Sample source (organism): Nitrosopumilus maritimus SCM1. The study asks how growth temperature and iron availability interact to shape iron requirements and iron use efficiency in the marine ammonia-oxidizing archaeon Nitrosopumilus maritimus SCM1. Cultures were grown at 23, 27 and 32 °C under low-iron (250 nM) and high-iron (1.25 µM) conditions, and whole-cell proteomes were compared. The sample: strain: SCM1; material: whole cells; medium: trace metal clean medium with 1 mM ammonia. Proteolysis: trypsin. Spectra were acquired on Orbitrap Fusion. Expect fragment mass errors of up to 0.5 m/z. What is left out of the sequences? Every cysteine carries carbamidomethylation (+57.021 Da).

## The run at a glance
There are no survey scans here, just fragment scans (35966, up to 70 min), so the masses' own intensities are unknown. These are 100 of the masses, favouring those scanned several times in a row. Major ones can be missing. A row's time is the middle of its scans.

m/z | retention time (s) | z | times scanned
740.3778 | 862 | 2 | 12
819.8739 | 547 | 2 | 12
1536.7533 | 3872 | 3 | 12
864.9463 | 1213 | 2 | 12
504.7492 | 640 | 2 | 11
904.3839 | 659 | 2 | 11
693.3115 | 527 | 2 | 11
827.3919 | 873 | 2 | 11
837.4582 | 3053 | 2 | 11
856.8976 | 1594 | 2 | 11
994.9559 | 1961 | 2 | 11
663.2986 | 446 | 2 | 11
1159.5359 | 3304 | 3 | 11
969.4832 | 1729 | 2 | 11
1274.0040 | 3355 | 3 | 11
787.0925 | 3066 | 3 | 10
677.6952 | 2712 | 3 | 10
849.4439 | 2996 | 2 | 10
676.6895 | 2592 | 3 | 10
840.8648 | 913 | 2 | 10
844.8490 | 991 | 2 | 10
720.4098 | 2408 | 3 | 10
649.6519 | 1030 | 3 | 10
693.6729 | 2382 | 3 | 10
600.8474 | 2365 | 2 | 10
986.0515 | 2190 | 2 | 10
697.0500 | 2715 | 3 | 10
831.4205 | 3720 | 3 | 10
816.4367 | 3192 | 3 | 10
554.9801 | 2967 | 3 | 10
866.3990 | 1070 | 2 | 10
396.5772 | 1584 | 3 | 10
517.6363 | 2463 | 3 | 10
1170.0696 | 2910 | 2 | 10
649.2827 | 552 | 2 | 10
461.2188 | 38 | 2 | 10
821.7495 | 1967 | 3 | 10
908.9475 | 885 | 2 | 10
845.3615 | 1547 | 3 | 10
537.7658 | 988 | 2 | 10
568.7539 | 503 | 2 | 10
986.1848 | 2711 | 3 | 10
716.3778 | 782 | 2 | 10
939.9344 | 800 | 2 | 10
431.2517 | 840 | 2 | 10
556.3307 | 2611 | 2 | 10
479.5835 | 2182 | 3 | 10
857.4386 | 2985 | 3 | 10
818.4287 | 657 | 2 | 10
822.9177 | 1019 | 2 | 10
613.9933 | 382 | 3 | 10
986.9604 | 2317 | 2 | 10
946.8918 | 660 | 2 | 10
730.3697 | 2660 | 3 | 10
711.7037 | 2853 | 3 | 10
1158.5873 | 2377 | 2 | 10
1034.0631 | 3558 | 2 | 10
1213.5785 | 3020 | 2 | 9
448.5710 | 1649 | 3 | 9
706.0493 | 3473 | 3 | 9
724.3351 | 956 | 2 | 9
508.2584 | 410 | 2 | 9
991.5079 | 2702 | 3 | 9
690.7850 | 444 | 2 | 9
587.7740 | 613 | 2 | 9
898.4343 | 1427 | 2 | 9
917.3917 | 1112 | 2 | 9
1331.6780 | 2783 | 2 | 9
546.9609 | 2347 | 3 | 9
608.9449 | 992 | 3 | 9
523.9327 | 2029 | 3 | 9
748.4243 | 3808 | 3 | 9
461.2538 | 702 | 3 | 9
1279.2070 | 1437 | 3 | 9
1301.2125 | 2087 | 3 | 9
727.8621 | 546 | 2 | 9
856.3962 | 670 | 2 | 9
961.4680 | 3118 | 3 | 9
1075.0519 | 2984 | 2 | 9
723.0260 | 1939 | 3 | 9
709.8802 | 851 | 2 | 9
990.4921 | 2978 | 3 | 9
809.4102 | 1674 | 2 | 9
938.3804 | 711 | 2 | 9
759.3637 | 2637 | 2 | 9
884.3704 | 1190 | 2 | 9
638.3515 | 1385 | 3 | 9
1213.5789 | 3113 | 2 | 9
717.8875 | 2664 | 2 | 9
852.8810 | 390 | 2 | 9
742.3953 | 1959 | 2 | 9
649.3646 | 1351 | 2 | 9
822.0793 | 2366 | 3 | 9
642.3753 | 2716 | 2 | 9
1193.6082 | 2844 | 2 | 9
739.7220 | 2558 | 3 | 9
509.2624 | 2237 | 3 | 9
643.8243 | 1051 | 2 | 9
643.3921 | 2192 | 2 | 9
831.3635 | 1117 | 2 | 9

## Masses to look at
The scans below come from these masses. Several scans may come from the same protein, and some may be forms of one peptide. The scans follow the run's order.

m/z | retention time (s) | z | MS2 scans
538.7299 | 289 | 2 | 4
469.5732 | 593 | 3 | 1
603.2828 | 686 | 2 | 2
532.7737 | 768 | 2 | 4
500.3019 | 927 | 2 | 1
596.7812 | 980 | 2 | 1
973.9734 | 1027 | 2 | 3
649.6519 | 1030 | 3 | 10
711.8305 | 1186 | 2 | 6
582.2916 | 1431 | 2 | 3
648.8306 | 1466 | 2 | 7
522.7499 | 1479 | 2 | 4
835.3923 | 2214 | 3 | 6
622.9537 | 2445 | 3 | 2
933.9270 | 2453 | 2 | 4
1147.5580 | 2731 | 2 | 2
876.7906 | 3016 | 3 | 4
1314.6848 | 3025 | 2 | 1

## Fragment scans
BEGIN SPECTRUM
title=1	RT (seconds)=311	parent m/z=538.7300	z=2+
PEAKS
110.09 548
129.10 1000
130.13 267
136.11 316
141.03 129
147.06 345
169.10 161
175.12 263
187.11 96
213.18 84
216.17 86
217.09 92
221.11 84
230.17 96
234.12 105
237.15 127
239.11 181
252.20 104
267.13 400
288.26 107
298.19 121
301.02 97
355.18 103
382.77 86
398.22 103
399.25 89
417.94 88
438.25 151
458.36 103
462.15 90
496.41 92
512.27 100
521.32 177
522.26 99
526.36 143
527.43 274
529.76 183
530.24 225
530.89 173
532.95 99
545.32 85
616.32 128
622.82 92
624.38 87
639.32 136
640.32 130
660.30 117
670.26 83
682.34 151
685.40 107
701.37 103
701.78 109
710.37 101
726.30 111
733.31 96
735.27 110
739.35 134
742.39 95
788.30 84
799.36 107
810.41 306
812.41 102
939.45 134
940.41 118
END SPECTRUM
Proposed sequence: HETGVDCMK
Probability: 99%
Protein: succinate dehydrogenase (Nmar_0258, A9A326)
Fragment assignments: 129.10 (y1-H2O), 147.06 (y1), 239.11 (a2), 267.13 (b2), 355.18 (y6^2+), 438.25 (y3), 529.76 (precursor-H2O^2+), 639.32 (b6), 799.36 (b7), 810.41 (y7), 939.45 (y8)

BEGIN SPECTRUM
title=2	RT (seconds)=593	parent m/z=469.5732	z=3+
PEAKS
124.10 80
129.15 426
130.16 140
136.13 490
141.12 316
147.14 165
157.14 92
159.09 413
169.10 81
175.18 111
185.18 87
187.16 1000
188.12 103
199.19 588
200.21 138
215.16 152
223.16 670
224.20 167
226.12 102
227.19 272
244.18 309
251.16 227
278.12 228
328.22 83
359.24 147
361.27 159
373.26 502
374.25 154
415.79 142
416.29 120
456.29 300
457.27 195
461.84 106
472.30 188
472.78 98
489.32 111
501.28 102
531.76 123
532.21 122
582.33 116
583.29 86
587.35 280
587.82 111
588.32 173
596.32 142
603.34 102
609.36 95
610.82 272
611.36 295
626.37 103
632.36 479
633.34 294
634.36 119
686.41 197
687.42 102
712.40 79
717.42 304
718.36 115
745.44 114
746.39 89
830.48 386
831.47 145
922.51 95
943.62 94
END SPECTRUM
Proposed sequence: GEGGYLLNNKGER
Probability: 99%
Protein: succinate dehydrogenase (Nmar_0258, A9A326)
Fragment assignments: 136.13 (imm. Y), 157.14 (y1-H2O), 159.09 (a2), 169.10 (b2-H2O), 175.18 (y1), 187.16 (b2), 226.12 (b3-H2O), 244.18 (b3), 359.24 (y6^2+), 361.27 (y3), 415.79 (y7^2+), 472.30 (y8^2+ or y4-NH3), 489.32 (y4), 582.33 (y10^2+), 603.34 (y5), 610.82 (y11^2+), 717.42 (y6), 718.36 (y6 isotope), 830.48 (y7), 831.47 (y7 isotope), 943.62 (y8)

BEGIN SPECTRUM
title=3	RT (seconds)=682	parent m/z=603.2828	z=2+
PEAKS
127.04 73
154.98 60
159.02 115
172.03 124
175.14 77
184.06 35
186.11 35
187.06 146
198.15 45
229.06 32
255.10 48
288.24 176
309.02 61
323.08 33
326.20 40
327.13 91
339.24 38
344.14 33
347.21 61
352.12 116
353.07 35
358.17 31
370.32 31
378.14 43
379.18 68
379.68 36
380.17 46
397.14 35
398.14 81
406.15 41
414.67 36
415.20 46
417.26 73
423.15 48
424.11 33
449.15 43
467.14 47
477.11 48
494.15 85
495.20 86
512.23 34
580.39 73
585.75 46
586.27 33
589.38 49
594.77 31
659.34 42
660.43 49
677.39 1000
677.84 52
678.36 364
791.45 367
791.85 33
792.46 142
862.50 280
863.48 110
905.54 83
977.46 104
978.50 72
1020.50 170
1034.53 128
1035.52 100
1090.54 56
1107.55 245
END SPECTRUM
Proposed sequence: GNGDANPYEIR
Probability: 99%
Protein: succinate dehydrogenase (Nmar_0258, A9A326)
Fragment assignments: 154.98 (b2-NH3), 172.03 (b2), 175.14 (y1), 229.06 (b3), 288.24 (y2), 326.20 (b4-H2O), 327.13 (b4-NH3), 339.24 (y5^2+), 344.14 (b4), 397.14 (b5-H2O), 398.14 (b5-NH3), 415.20 (b5), 417.26 (y3), 512.23 (b6-NH3), 580.39 (y4), 659.34 (y5-H2O), 660.43 (y5-NH3), 677.39 (y5), 791.45 (y6), 862.50 (y7), 863.48 (y7 isotope), 977.46 (y8), 978.50 (y8 isotope), 1034.53 (y9), 1035.52 (y9 isotope)

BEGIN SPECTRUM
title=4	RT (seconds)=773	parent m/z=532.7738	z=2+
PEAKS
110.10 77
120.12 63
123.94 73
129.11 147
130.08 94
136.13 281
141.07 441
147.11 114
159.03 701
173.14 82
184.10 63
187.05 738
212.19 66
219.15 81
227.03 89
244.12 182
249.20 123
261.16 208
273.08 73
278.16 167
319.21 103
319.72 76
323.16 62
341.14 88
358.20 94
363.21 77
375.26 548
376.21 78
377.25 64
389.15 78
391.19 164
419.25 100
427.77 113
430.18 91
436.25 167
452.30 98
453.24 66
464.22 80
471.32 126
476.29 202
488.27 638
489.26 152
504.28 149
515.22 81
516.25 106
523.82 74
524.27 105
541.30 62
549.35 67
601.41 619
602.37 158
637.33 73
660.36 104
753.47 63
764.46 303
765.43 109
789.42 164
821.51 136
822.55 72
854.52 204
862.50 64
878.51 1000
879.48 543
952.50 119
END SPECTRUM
Against scan 2, the neutral mass is about 342.16 Da lighter. Recurring here: scan 2's b2 and b3. Moved by the same mass: that scan's y4 to 147.11 (y1 here), y5 to 261.16 (y2 here), y6 to 375.26 (y3 here), y7 to 488.27 (y4 here), y8 to 601.41 (y5 here).
Proposed sequence: GEGGYLLNNK
Probability: 99%
Protein: succinate dehydrogenase (Nmar_0258, A9A326)
Fragment assignments: 129.11 (y1-H2O), 136.13 (imm. Y), 147.11 (y1), 159.03 (a2), 187.05 (b2), 244.12 (b3), 261.16 (y2), 273.08 (a4), 358.20 (y3-NH3), 375.26 (y3), 376.21 (y3 isotope), 436.25 (a5), 464.22 (b5), 471.32 (y4-NH3), 488.27 (y4), 489.26 (y4 isotope), 504.28 (y9^2+), 523.82 (precursor-H2O^2+), 549.35 (a6), 601.41 (y5), 602.37 (y5 isotope), 764.46 (y6), 765.43 (y6 isotope), 821.51 (y7), 822.55 (y7 isotope), 878.51 (y8), 879.48 (y8 isotope)

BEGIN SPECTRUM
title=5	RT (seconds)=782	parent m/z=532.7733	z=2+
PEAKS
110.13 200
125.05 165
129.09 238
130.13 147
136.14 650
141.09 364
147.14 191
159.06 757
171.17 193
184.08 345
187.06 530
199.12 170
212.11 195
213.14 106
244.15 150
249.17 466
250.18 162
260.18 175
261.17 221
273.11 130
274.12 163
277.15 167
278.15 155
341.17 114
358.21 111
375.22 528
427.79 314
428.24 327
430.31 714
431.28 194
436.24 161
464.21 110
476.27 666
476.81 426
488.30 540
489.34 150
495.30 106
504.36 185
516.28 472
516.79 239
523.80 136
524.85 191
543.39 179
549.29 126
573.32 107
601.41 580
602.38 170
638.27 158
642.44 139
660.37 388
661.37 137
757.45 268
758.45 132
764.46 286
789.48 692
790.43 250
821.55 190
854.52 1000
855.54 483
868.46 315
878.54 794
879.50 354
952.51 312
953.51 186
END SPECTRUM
The same precursor as scan 4 and at about the same time. The peaks in common include scan 4's y2, y3, y4, y5, y6, y7, y8 and y9^2+.
Proposed sequence: GEGGYLLNNK
Probability: 99%
Protein: succinate dehydrogenase (Nmar_0258, A9A326)
Fragment assignments: 129.09 (y1-H2O), 136.14 (imm. Y), 147.14 (y1), 159.06 (a2), 187.06 (b2), 244.15 (b3), 261.17 (y2), 273.11 (a4), 358.21 (y3-NH3), 375.22 (y3), 436.24 (a5), 464.21 (b5), 488.30 (y4), 489.34 (y4 isotope), 504.36 (y9^2+), 523.80 (precursor-H2O^2+), 549.29 (a6), 601.41 (y5), 602.38 (y5 isotope), 764.46 (y6), 821.55 (y7), 878.54 (y8), 879.50 (y8 isotope)

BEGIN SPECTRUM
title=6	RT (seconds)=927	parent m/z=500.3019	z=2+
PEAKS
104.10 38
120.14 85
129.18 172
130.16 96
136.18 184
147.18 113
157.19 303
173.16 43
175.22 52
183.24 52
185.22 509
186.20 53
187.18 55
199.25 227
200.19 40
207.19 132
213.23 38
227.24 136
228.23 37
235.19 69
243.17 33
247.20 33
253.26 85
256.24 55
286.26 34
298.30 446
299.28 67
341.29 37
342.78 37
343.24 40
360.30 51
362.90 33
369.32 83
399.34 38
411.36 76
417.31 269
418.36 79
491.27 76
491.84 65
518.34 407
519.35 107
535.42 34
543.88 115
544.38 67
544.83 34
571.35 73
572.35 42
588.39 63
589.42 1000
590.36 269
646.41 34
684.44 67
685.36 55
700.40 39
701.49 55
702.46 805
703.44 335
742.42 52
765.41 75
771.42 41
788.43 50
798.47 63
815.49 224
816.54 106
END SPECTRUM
Proposed sequence: ALIIATGGAGR
Probability: 99%
Protein: succinate dehydrogenase (Nmar_0258, A9A326)
Fragment assignments: 157.19 (a2 or y1-H2O), 175.22 (y1), 185.22 (b2), 298.30 (b3), 360.30 (y4), 411.36 (b4), 417.31 (y5), 418.36 (y5 isotope), 518.34 (y6), 519.35 (y6 isotope), 571.35 (y7-H2O), 589.42 (y7), 590.36 (y7 isotope), 684.44 (y8-H2O), 702.46 (y8), 703.44 (y8 isotope), 798.47 (y9-NH3), 815.49 (y9), 816.54 (y9 isotope)

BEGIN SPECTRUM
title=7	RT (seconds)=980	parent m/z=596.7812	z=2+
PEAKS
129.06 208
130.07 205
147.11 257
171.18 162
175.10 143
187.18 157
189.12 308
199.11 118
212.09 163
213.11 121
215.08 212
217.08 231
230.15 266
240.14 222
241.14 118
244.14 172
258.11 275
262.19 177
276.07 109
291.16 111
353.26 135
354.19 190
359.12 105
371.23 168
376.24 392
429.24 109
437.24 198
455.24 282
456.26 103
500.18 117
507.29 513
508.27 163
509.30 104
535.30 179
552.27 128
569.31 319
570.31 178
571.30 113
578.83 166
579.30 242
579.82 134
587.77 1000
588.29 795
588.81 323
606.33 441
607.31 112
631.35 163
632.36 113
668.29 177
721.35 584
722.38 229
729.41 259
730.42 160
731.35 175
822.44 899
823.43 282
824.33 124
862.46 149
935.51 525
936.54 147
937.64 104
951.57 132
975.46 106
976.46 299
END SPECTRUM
Proposed sequence: QELTDVMNDK
Probability: 99%
Protein: succinate dehydrogenase (Nmar_0258, A9A326)
Fragment assignments: 147.11 (y1), 230.15 (a2), 240.14 (b2-H2O), 244.14 (y2-H2O), 258.11 (b2), 262.19 (y2), 353.26 (b3-H2O), 354.19 (b3-NH3), 371.23 (b3), 376.24 (y3), 455.24 (b4-NH3), 456.26 (b4-NH3 isotope), 507.29 (y4), 508.27 (y4 isotope), 569.31 (b5-H2O), 587.77 (precursor-H2O^2+), 606.33 (y5), 607.31 (y5 isotope), 668.29 (b6-H2O), 721.35 (y6), 722.38 (y6 isotope), 822.44 (y7), 823.43 (y7 isotope), 935.51 (y8), 936.54 (y8 isotope)

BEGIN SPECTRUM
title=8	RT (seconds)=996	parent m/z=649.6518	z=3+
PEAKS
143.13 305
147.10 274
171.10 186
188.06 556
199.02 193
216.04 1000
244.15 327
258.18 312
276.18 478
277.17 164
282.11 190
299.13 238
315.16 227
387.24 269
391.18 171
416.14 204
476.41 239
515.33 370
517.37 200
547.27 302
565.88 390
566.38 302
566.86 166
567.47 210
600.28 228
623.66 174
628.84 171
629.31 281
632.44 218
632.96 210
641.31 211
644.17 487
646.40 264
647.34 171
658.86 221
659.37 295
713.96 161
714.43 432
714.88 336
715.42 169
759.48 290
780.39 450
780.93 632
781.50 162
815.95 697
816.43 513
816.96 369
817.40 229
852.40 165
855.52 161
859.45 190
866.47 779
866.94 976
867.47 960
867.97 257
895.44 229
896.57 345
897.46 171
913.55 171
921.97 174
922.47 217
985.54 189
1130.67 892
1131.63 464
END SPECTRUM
Proposed sequence: NTTADQWPHHLVAAEEK
Probability: 99%
Protein: succinate dehydrogenase (Nmar_0258, A9A326)
Fragment assignments: 147.10 (y1), 188.06 (a2), 199.02 (b2-NH3), 216.04 (b2), 276.18 (y2), 299.13 (b3-H2O), 387.24 (y3-H2O), 476.41 (y4 or y12-H2O^3+), 515.33 (b14^3+), 517.37 (y9^2+ or b9-H2O^2+), 547.27 (y5), 565.88 (y10^2+), 629.31 (y6-NH3), 646.40 (y6), 658.86 (y11^2+), 759.48 (y7), 780.39 (y13^2+), 815.95 (y14^2+), 866.47 (y15^2+), 896.57 (y8), 897.46 (y8 isotope), 1130.67 (y10), 1131.63 (y10 isotope)

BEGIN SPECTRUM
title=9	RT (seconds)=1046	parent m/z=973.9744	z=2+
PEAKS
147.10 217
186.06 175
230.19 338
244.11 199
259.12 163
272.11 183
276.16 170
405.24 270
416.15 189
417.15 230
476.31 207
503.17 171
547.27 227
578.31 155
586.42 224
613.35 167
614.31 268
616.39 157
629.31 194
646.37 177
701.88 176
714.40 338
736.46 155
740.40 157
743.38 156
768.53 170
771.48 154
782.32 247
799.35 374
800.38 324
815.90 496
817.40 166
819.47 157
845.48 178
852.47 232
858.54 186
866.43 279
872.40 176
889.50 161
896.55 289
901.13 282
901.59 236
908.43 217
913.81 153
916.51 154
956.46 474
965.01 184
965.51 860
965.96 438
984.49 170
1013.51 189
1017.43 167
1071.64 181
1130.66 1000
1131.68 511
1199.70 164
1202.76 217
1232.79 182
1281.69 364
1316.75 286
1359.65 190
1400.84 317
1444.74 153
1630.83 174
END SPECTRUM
Same neutral mass as scan 8, at another charge. Shared peaks include that scan's y1, y2, y5, y6, y8, y10, y14^2+ and y15^2+.
Proposed sequence: NTTADQWPHHLVAAEEK
Probability: 99%
Protein: succinate dehydrogenase (Nmar_0258, A9A326)
Fragment assignments: 147.10 (y1), 259.12 (y2-NH3), 276.16 (y2), 405.24 (y3), 476.31 (y4), 503.17 (b5), 547.27 (y5), 613.35 (b6-H2O), 614.31 (b6-NH3), 629.31 (y6-NH3), 646.37 (y6), 736.46 (b13^2+), 799.35 (b7-H2O), 815.90 (y14^2+), 817.40 (b7), 866.43 (y15^2+), 896.55 (y8), 901.13 (b16^2+), 965.01 (precursor-H2O^2+), 1130.66 (y10), 1131.68 (y10 isotope), 1316.75 (y11), 1400.84 (b12), 1444.74 (y12), 1630.83 (y14)

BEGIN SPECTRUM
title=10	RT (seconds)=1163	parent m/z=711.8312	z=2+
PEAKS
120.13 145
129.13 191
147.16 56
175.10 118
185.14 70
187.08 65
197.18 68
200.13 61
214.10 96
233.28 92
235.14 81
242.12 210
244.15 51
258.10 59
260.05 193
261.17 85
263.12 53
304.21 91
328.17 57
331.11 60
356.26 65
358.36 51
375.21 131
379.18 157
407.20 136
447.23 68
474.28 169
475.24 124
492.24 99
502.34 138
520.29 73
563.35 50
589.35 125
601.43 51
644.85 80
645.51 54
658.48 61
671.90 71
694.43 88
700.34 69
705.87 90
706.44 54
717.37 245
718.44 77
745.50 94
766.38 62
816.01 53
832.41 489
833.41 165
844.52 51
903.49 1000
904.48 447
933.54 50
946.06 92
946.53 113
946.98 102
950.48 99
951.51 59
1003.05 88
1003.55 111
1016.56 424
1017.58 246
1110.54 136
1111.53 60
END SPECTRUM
Proposed sequence: GSDFLADQDVAER
Probability: 99%
Protein: succinate dehydrogenase (Nmar_0258, A9A326)
Fragment assignments: 120.13 (imm. F), 175.10 (y1), 242.12 (b3-H2O), 260.05 (b3), 304.21 (y2), 375.21 (y3), 379.18 (a4), 407.20 (b4), 474.28 (y4), 492.24 (a5), 502.34 (b5-H2O), 520.29 (b5), 563.35 (a6), 589.35 (y5), 700.34 (y6-NH3), 706.44 (b7), 717.37 (y6), 718.44 (y6 isotope), 832.41 (y7), 833.41 (y7 isotope), 903.49 (y8), 904.48 (y8 isotope), 1016.56 (y9), 1017.58 (y9 isotope)

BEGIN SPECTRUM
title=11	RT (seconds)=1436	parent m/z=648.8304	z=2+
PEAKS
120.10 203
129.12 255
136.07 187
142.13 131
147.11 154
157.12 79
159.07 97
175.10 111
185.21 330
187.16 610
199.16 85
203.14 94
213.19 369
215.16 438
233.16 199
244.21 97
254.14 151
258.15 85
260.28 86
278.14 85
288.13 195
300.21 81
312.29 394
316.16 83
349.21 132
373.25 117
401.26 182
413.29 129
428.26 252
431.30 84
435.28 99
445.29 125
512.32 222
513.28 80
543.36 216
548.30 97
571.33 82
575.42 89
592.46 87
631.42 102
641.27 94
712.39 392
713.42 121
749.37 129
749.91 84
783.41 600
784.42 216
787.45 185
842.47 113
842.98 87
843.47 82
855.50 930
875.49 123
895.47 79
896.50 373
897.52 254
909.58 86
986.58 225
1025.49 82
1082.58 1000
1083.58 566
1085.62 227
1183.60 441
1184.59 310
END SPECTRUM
Proposed sequence: ITGELAAEYAMK
Probability: 99%
Protein: succinate dehydrogenase (Nmar_0258, A9A326)
Fragment assignments: 129.12 (y1-H2O), 136.07 (imm. Y), 147.11 (y1), 187.16 (a2), 215.16 (b2), 244.21 (a3), 254.14 (b3-H2O), 260.28 (y2-H2O), 278.14 (y2), 349.21 (y3), 373.25 (a4), 401.26 (b4), 512.32 (y4), 592.46 (y11^2+), 641.27 (y5), 712.39 (y6), 713.42 (y6 isotope), 783.41 (y7), 784.42 (y7 isotope), 896.50 (y8), 897.52 (y8 isotope), 1025.49 (y9), 1082.58 (y10), 1083.58 (y10 isotope), 1183.60 (y11), 1184.59 (y11 isotope)

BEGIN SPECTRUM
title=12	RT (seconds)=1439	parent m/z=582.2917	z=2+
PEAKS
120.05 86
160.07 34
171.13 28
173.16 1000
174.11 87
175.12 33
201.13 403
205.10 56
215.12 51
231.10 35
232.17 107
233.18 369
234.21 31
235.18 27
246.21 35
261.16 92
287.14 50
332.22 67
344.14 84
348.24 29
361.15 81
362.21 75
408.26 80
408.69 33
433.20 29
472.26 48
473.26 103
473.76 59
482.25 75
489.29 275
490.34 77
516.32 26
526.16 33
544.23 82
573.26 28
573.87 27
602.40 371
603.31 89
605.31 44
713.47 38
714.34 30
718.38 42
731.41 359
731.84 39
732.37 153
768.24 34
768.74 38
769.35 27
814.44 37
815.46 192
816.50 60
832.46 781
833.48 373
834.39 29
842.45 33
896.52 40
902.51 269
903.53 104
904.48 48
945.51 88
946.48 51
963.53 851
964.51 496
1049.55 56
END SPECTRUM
Proposed sequence: SIMTEIQEGR
Probability: 99%
Protein: succinate dehydrogenase (Nmar_0258, A9A326)
Fragment assignments: 173.16 (a2), 175.12 (y1), 201.13 (b2), 215.12 (y2-NH3), 232.17 (y2), 332.22 (b3), 344.14 (y3-NH3), 361.15 (y3), 433.20 (b4), 472.26 (y4-NH3), 473.26 (y8-H2O^2+), 482.25 (y8^2+), 489.29 (y4), 490.34 (y4 isotope), 544.23 (b5-H2O), 602.40 (y5), 603.31 (y5 isotope), 713.47 (y6-H2O), 731.41 (y6), 814.44 (y7-H2O), 815.46 (y7-NH3), 816.50 (y7-NH3 isotope), 832.46 (y7), 833.48 (y7 isotope), 945.51 (y8-H2O), 963.53 (y8), 964.51 (y8 isotope)

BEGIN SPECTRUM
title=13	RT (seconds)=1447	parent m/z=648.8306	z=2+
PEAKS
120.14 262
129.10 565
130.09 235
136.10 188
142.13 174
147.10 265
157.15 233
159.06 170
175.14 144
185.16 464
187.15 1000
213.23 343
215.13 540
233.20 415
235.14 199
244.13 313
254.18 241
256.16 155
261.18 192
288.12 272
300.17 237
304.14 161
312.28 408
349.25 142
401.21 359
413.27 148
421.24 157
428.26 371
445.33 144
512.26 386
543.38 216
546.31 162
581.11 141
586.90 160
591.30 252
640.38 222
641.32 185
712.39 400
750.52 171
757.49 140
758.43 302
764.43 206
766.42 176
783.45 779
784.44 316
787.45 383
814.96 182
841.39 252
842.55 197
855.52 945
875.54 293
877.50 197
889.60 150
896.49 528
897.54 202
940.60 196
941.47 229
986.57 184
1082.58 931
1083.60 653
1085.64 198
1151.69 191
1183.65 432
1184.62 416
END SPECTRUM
Same precursor as scan 11 and at about the same time. The peaks in common include that scan's y3, y4, y5, y6, y7, y8, y10 and y11.
Proposed sequence: ITGELAAEYAMK
Probability: 99%
Protein: succinate dehydrogenase (Nmar_0258, A9A326)
Fragment assignments: 129.10 (y1-H2O), 136.10 (imm. Y), 147.10 (y1), 187.15 (a2), 215.13 (b2), 244.13 (a3), 254.18 (b3-H2O), 261.18 (y2-NH3), 349.25 (y3), 401.21 (b4), 512.26 (y4), 641.32 (y5), 712.39 (y6), 766.42 (y7-NH3), 783.45 (y7), 784.44 (y7 isotope), 896.49 (y8), 897.54 (y8 isotope), 1082.58 (y10), 1083.60 (y10 isotope), 1183.65 (y11)

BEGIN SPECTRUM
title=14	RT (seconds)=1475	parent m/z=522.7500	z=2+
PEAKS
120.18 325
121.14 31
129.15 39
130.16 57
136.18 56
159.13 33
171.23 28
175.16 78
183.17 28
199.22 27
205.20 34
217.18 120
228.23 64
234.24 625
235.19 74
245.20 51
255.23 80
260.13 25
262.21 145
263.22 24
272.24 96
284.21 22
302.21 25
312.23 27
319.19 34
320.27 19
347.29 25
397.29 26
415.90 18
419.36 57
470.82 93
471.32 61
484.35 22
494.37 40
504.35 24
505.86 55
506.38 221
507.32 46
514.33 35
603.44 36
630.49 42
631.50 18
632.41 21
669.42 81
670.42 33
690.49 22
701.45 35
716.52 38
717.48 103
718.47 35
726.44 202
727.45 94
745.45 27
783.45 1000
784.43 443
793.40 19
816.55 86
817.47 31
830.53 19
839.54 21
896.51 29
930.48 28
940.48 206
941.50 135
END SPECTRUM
Proposed sequence: NFGGYSFPR
Probability: 99%
Protein: succinate dehydrogenase (Nmar_0258, A9A326)
Fragment assignments: 120.18 (imm. F), 136.18 (imm. Y), 175.16 (y1), 234.24 (a2), 245.20 (b2-NH3), 255.23 (y2-NH3), 262.21 (b2), 272.24 (y2), 302.21 (b3-NH3), 319.19 (b3), 419.36 (y3), 506.38 (y4), 507.32 (y4 isotope), 669.42 (y5), 670.42 (y5 isotope), 726.44 (y6), 727.45 (y6 isotope), 745.45 (a7), 783.45 (y7), 784.43 (y7 isotope), 930.48 (y8)

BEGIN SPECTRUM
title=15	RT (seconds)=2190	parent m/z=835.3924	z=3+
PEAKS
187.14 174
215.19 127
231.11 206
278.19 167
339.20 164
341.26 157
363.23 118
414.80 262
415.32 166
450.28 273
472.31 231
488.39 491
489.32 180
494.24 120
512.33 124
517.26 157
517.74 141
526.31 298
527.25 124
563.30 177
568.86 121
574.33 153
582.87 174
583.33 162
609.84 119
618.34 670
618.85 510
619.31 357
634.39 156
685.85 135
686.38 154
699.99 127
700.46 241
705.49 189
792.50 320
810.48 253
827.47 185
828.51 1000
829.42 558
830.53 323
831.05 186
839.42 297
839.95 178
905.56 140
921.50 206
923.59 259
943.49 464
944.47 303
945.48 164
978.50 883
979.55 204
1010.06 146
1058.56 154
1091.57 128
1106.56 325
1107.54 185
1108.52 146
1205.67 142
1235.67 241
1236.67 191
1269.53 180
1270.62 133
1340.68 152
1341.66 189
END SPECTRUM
Proposed sequence: DDANFLHHTLAYYDPNEPIMK
Probability: 99%
Protein: succinate dehydrogenase (Nmar_0258, A9A326)
Fragment assignments: 231.11 (b2), 278.19 (y2), 414.80 (y7^2+), 472.31 (y8^2+), 488.39 (y4), 489.32 (y4 isotope), 526.31 (b9^2+), 563.30 (b5), 582.87 (b10^2+), 618.34 (b11^2+), 699.99 (b12^2+), 810.48 (y7-H2O), 828.51 (y7), 829.42 (y7 isotope), 943.49 (y8), 1106.56 (y9), 1107.54 (y9 isotope), 1235.67 (b11), 1236.67 (b11 isotope), 1269.53 (y10), 1270.62 (y10 isotope), 1340.68 (y11)

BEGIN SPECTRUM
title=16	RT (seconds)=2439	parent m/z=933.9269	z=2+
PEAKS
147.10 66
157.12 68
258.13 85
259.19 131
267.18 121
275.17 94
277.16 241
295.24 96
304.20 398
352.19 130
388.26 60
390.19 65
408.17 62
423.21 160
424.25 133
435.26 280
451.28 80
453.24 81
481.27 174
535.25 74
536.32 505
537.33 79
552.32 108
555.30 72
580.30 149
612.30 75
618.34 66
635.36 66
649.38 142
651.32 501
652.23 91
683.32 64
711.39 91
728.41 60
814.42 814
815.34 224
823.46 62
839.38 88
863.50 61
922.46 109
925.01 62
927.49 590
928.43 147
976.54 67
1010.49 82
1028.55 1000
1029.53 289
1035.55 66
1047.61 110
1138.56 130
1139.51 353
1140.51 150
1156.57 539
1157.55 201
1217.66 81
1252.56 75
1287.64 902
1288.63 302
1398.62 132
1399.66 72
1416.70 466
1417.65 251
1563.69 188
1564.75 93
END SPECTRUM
Proposed sequence: VGFFEMQTLYDTCQK
Probability: 99%
Protein: succinate dehydrogenase (Nmar_0258, A9A326)
Fragment assignments: 147.10 (y1), 157.12 (b2), 258.13 (y2-NH3), 275.17 (y2), 304.20 (b3), 423.21 (a4), 435.26 (y3), 451.28 (b4), 536.32 (y4), 537.33 (y4 isotope), 552.32 (a5), 580.30 (b5), 635.36 (y10-H2O^2+), 651.32 (y5), 652.23 (y5 isotope), 683.32 (a6), 711.39 (b6), 814.42 (y6), 815.34 (y6 isotope), 839.38 (b7), 922.46 (b8-H2O), 925.01 (precursor-H2O^2+), 927.49 (y7), 928.43 (y7 isotope), 1010.49 (y8-H2O), 1028.55 (y8), 1029.53 (y8 isotope), 1035.55 (b9-H2O), 1138.56 (y9-H2O), 1139.51 (y9-NH3), 1140.51 (y9-NH3 isotope), 1156.57 (y9), 1157.55 (y9 isotope), 1287.64 (y10), 1288.63 (y10 isotope), 1398.62 (y11-H2O), 1416.70 (y11), 1417.65 (y11 isotope), 1563.69 (y12), 1564.75 (y12 isotope)

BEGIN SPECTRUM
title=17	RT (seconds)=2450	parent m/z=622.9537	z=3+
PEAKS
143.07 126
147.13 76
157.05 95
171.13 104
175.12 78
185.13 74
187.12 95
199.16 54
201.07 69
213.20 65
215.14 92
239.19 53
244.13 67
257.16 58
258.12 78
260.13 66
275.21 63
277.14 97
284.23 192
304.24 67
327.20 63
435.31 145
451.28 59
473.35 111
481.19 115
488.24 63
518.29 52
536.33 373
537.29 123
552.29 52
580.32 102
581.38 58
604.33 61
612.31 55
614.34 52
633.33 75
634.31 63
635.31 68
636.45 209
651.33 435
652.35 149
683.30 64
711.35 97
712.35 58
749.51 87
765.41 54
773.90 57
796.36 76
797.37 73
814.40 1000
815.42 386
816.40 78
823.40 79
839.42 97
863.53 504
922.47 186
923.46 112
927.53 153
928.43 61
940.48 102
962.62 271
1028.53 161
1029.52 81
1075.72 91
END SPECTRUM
Same neutral mass as scan 16, in a different charge state and at about the same time. The peaks in common include scan 16's y1, y2, y3, y4, y5, y6, y7 and y8.
Proposed sequence: VGFFEMQTLYDTCQK
Probability: 99%
Protein: succinate dehydrogenase (Nmar_0258, A9A326)
Fragment assignments: 147.13 (y1), 157.05 (b2), 275.21 (y2), 304.24 (b3), 435.31 (y3), 451.28 (b4), 536.33 (y4), 537.29 (y4 isotope), 552.29 (a5), 580.32 (b5), 633.33 (y5-H2O), 635.31 (y10-H2O^2+), 651.33 (y5), 652.35 (y5 isotope), 711.35 (b6), 712.35 (b6 isotope), 796.36 (y6-H2O), 814.40 (y6), 815.42 (y6 isotope), 839.42 (b7), 922.47 (b8-H2O), 923.46 (b8-H2O isotope), 927.53 (y7), 928.43 (y7 isotope), 940.48 (b8), 1028.53 (y8), 1029.52 (y8 isotope)

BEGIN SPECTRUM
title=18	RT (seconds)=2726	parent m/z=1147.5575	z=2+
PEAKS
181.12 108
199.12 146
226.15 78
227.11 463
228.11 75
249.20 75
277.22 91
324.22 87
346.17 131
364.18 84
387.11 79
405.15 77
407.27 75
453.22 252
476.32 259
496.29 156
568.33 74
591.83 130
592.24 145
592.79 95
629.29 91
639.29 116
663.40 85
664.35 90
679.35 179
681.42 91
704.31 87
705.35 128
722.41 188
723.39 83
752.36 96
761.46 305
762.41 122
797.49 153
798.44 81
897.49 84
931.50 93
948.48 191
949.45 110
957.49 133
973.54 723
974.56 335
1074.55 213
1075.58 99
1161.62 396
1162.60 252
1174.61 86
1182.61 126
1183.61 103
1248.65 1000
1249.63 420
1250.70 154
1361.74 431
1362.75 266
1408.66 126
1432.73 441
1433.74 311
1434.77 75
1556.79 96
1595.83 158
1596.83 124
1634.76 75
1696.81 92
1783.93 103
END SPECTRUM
Proposed sequence: LYSFSTYALSSTPDGLDMGLR
Probability: 99%
Protein: succinate dehydrogenase (Nmar_0258, A9A326)
Fragment assignments: 249.20 (a2), 277.22 (b2), 346.17 (b3-H2O), 364.18 (b3), 476.32 (y4), 681.42 (b6-H2O), 704.31 (y6), 761.46 (y7), 762.41 (y7 isotope), 973.54 (y9), 974.56 (y9 isotope), 1074.55 (y10), 1075.58 (y10 isotope), 1161.62 (y11), 1162.60 (y11 isotope), 1248.65 (y12), 1249.63 (y12 isotope), 1361.74 (y13), 1362.75 (y13 isotope), 1432.73 (y14), 1433.74 (y14 isotope), 1595.83 (y15), 1596.83 (y15 isotope), 1696.81 (y16), 1783.93 (y17)

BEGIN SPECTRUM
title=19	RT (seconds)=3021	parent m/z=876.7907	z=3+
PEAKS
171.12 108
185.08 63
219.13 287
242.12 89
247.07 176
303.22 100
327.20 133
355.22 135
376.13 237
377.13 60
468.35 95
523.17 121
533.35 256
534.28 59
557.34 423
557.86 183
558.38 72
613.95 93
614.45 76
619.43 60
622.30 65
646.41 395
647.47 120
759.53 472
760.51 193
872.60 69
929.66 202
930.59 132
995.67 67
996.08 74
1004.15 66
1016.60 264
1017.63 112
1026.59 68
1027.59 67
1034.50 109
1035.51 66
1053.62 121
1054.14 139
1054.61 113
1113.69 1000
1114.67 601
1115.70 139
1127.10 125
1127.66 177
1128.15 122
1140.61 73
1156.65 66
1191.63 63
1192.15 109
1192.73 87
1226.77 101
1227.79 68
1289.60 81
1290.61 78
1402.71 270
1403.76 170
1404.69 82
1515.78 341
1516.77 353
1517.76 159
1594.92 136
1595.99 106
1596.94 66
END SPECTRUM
Proposed sequence: DMEFVQFHPTGILPSGILITEGAR
Probability: 99%
Protein: succinate dehydrogenase (Nmar_0258, A9A326)
Fragment assignments: 219.13 (a2), 247.07 (b2), 303.22 (y3), 376.13 (b3), 377.13 (b3 isotope), 523.17 (b4), 533.35 (y5), 534.28 (y5 isotope), 557.34 (y11^2+), 613.95 (y12^2+), 622.30 (b5), 646.41 (y6), 647.47 (y6 isotope), 759.53 (y7), 760.51 (y7 isotope), 872.60 (y8), 929.66 (y9), 930.59 (y9 isotope), 1004.15 (y19^2+), 1016.60 (y10), 1017.63 (y10 isotope), 1034.50 (b8), 1035.51 (b8 isotope), 1053.62 (y20^2+), 1113.69 (y11), 1114.67 (y11 isotope), 1127.10 (y21^2+), 1191.63 (y22^2+), 1226.77 (y12), 1289.60 (b11), 1290.61 (b11 isotope), 1402.71 (b12), 1403.76 (b12 isotope), 1515.78 (b13), 1516.77 (b13 isotope), 1594.92 (y16), 1595.99 (y16 isotope)

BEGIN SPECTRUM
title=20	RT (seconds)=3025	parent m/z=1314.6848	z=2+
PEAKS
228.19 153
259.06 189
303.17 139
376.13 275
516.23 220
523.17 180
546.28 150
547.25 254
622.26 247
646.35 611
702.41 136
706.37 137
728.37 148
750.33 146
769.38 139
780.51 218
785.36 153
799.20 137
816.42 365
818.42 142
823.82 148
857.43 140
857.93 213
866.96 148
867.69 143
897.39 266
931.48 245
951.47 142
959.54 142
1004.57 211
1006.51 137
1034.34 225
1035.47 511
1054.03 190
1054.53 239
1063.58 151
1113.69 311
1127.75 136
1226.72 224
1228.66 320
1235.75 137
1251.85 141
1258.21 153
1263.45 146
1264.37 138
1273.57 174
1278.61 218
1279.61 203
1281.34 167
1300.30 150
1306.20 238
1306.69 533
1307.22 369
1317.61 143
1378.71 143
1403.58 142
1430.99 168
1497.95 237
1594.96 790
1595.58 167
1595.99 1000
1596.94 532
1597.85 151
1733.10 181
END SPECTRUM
Same neutral mass as scan 19, at another charge and at about the same time. The peaks in common include that scan's b4, b5, b8, y3, y6, y11, y12 and y16.
Proposed sequence: DMEFVQFHPTGILPSGILITEGAR
Probability: 90%
Protein: succinate dehydrogenase (Nmar_0258, A9A326)
Fragment assignments: 228.19 (y2-H2O), 303.17 (y3), 376.13 (b3), 516.23 (y5-NH3), 523.17 (b4), 622.26 (b5), 646.35 (y6), 750.33 (b6), 866.96 (y17^2+), 897.39 (b7), 1006.51 (a8), 1034.34 (b8), 1113.69 (y11), 1226.72 (y12), 1497.95 (y15), 1594.96 (y16)

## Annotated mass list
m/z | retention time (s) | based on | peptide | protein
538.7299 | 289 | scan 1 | HETGVDCMK | succinate dehydrogenase (A9A326)
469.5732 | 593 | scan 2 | GEGGYLLNNKGER | succinate dehydrogenase (A9A326)
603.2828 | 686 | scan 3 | GNGDANPYEIR | succinate dehydrogenase (A9A326)
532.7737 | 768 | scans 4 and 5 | GEGGYLLNNK | succinate dehydrogenase (A9A326)
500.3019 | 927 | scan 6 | ALIIATGGAGR | succinate dehydrogenase (A9A326)
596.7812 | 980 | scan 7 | QELTDVMNDK | succinate dehydrogenase (A9A326)
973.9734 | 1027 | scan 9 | NTTADQWPHHLVAAEEK | succinate dehydrogenase (A9A326)
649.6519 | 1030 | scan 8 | NTTADQWPHHLVAAEEK | succinate dehydrogenase (A9A326)
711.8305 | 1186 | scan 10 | GSDFLADQDVAER | succinate dehydrogenase (A9A326)
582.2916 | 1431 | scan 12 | SIMTEIQEGR | succinate dehydrogenase (A9A326)
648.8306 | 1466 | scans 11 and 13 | ITGELAAEYAMK | succinate dehydrogenase (A9A326)
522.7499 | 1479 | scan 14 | NFGGYSFPR | succinate dehydrogenase (A9A326)
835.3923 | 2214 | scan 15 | DDANFLHHTLAYYDPNEPIMK | succinate dehydrogenase (A9A326)
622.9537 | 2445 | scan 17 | VGFFEMQTLYDTCQK | succinate dehydrogenase (A9A326)
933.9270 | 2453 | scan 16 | VGFFEMQTLYDTCQK | succinate dehydrogenase (A9A326)
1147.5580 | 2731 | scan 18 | LYSFSTYALSSTPDGLDMGLR | succinate dehydrogenase (A9A326)
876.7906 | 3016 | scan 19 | DMEFVQFHPTGILPSGILITEGAR | succinate dehydrogenase (A9A326)
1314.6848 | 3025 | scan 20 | DMEFVQFHPTGILPSGILITEGAR | succinate dehydrogenase (A9A326)

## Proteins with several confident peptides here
- Scans 1, 2, 3, 4, 5, 6, 7, 8, 9, 10, 11, 12, 13, 14, 15, 16, 17, 18, 19 and 20: 15 peptides of succinate dehydrogenase (Nmar_0258, A9A326). These scans cover residues 76-88, 119-127, 135-149, 191-222, 229-265, 286-295, 299-307, 399-427, 436-456 and 534-554 of its 570 residues.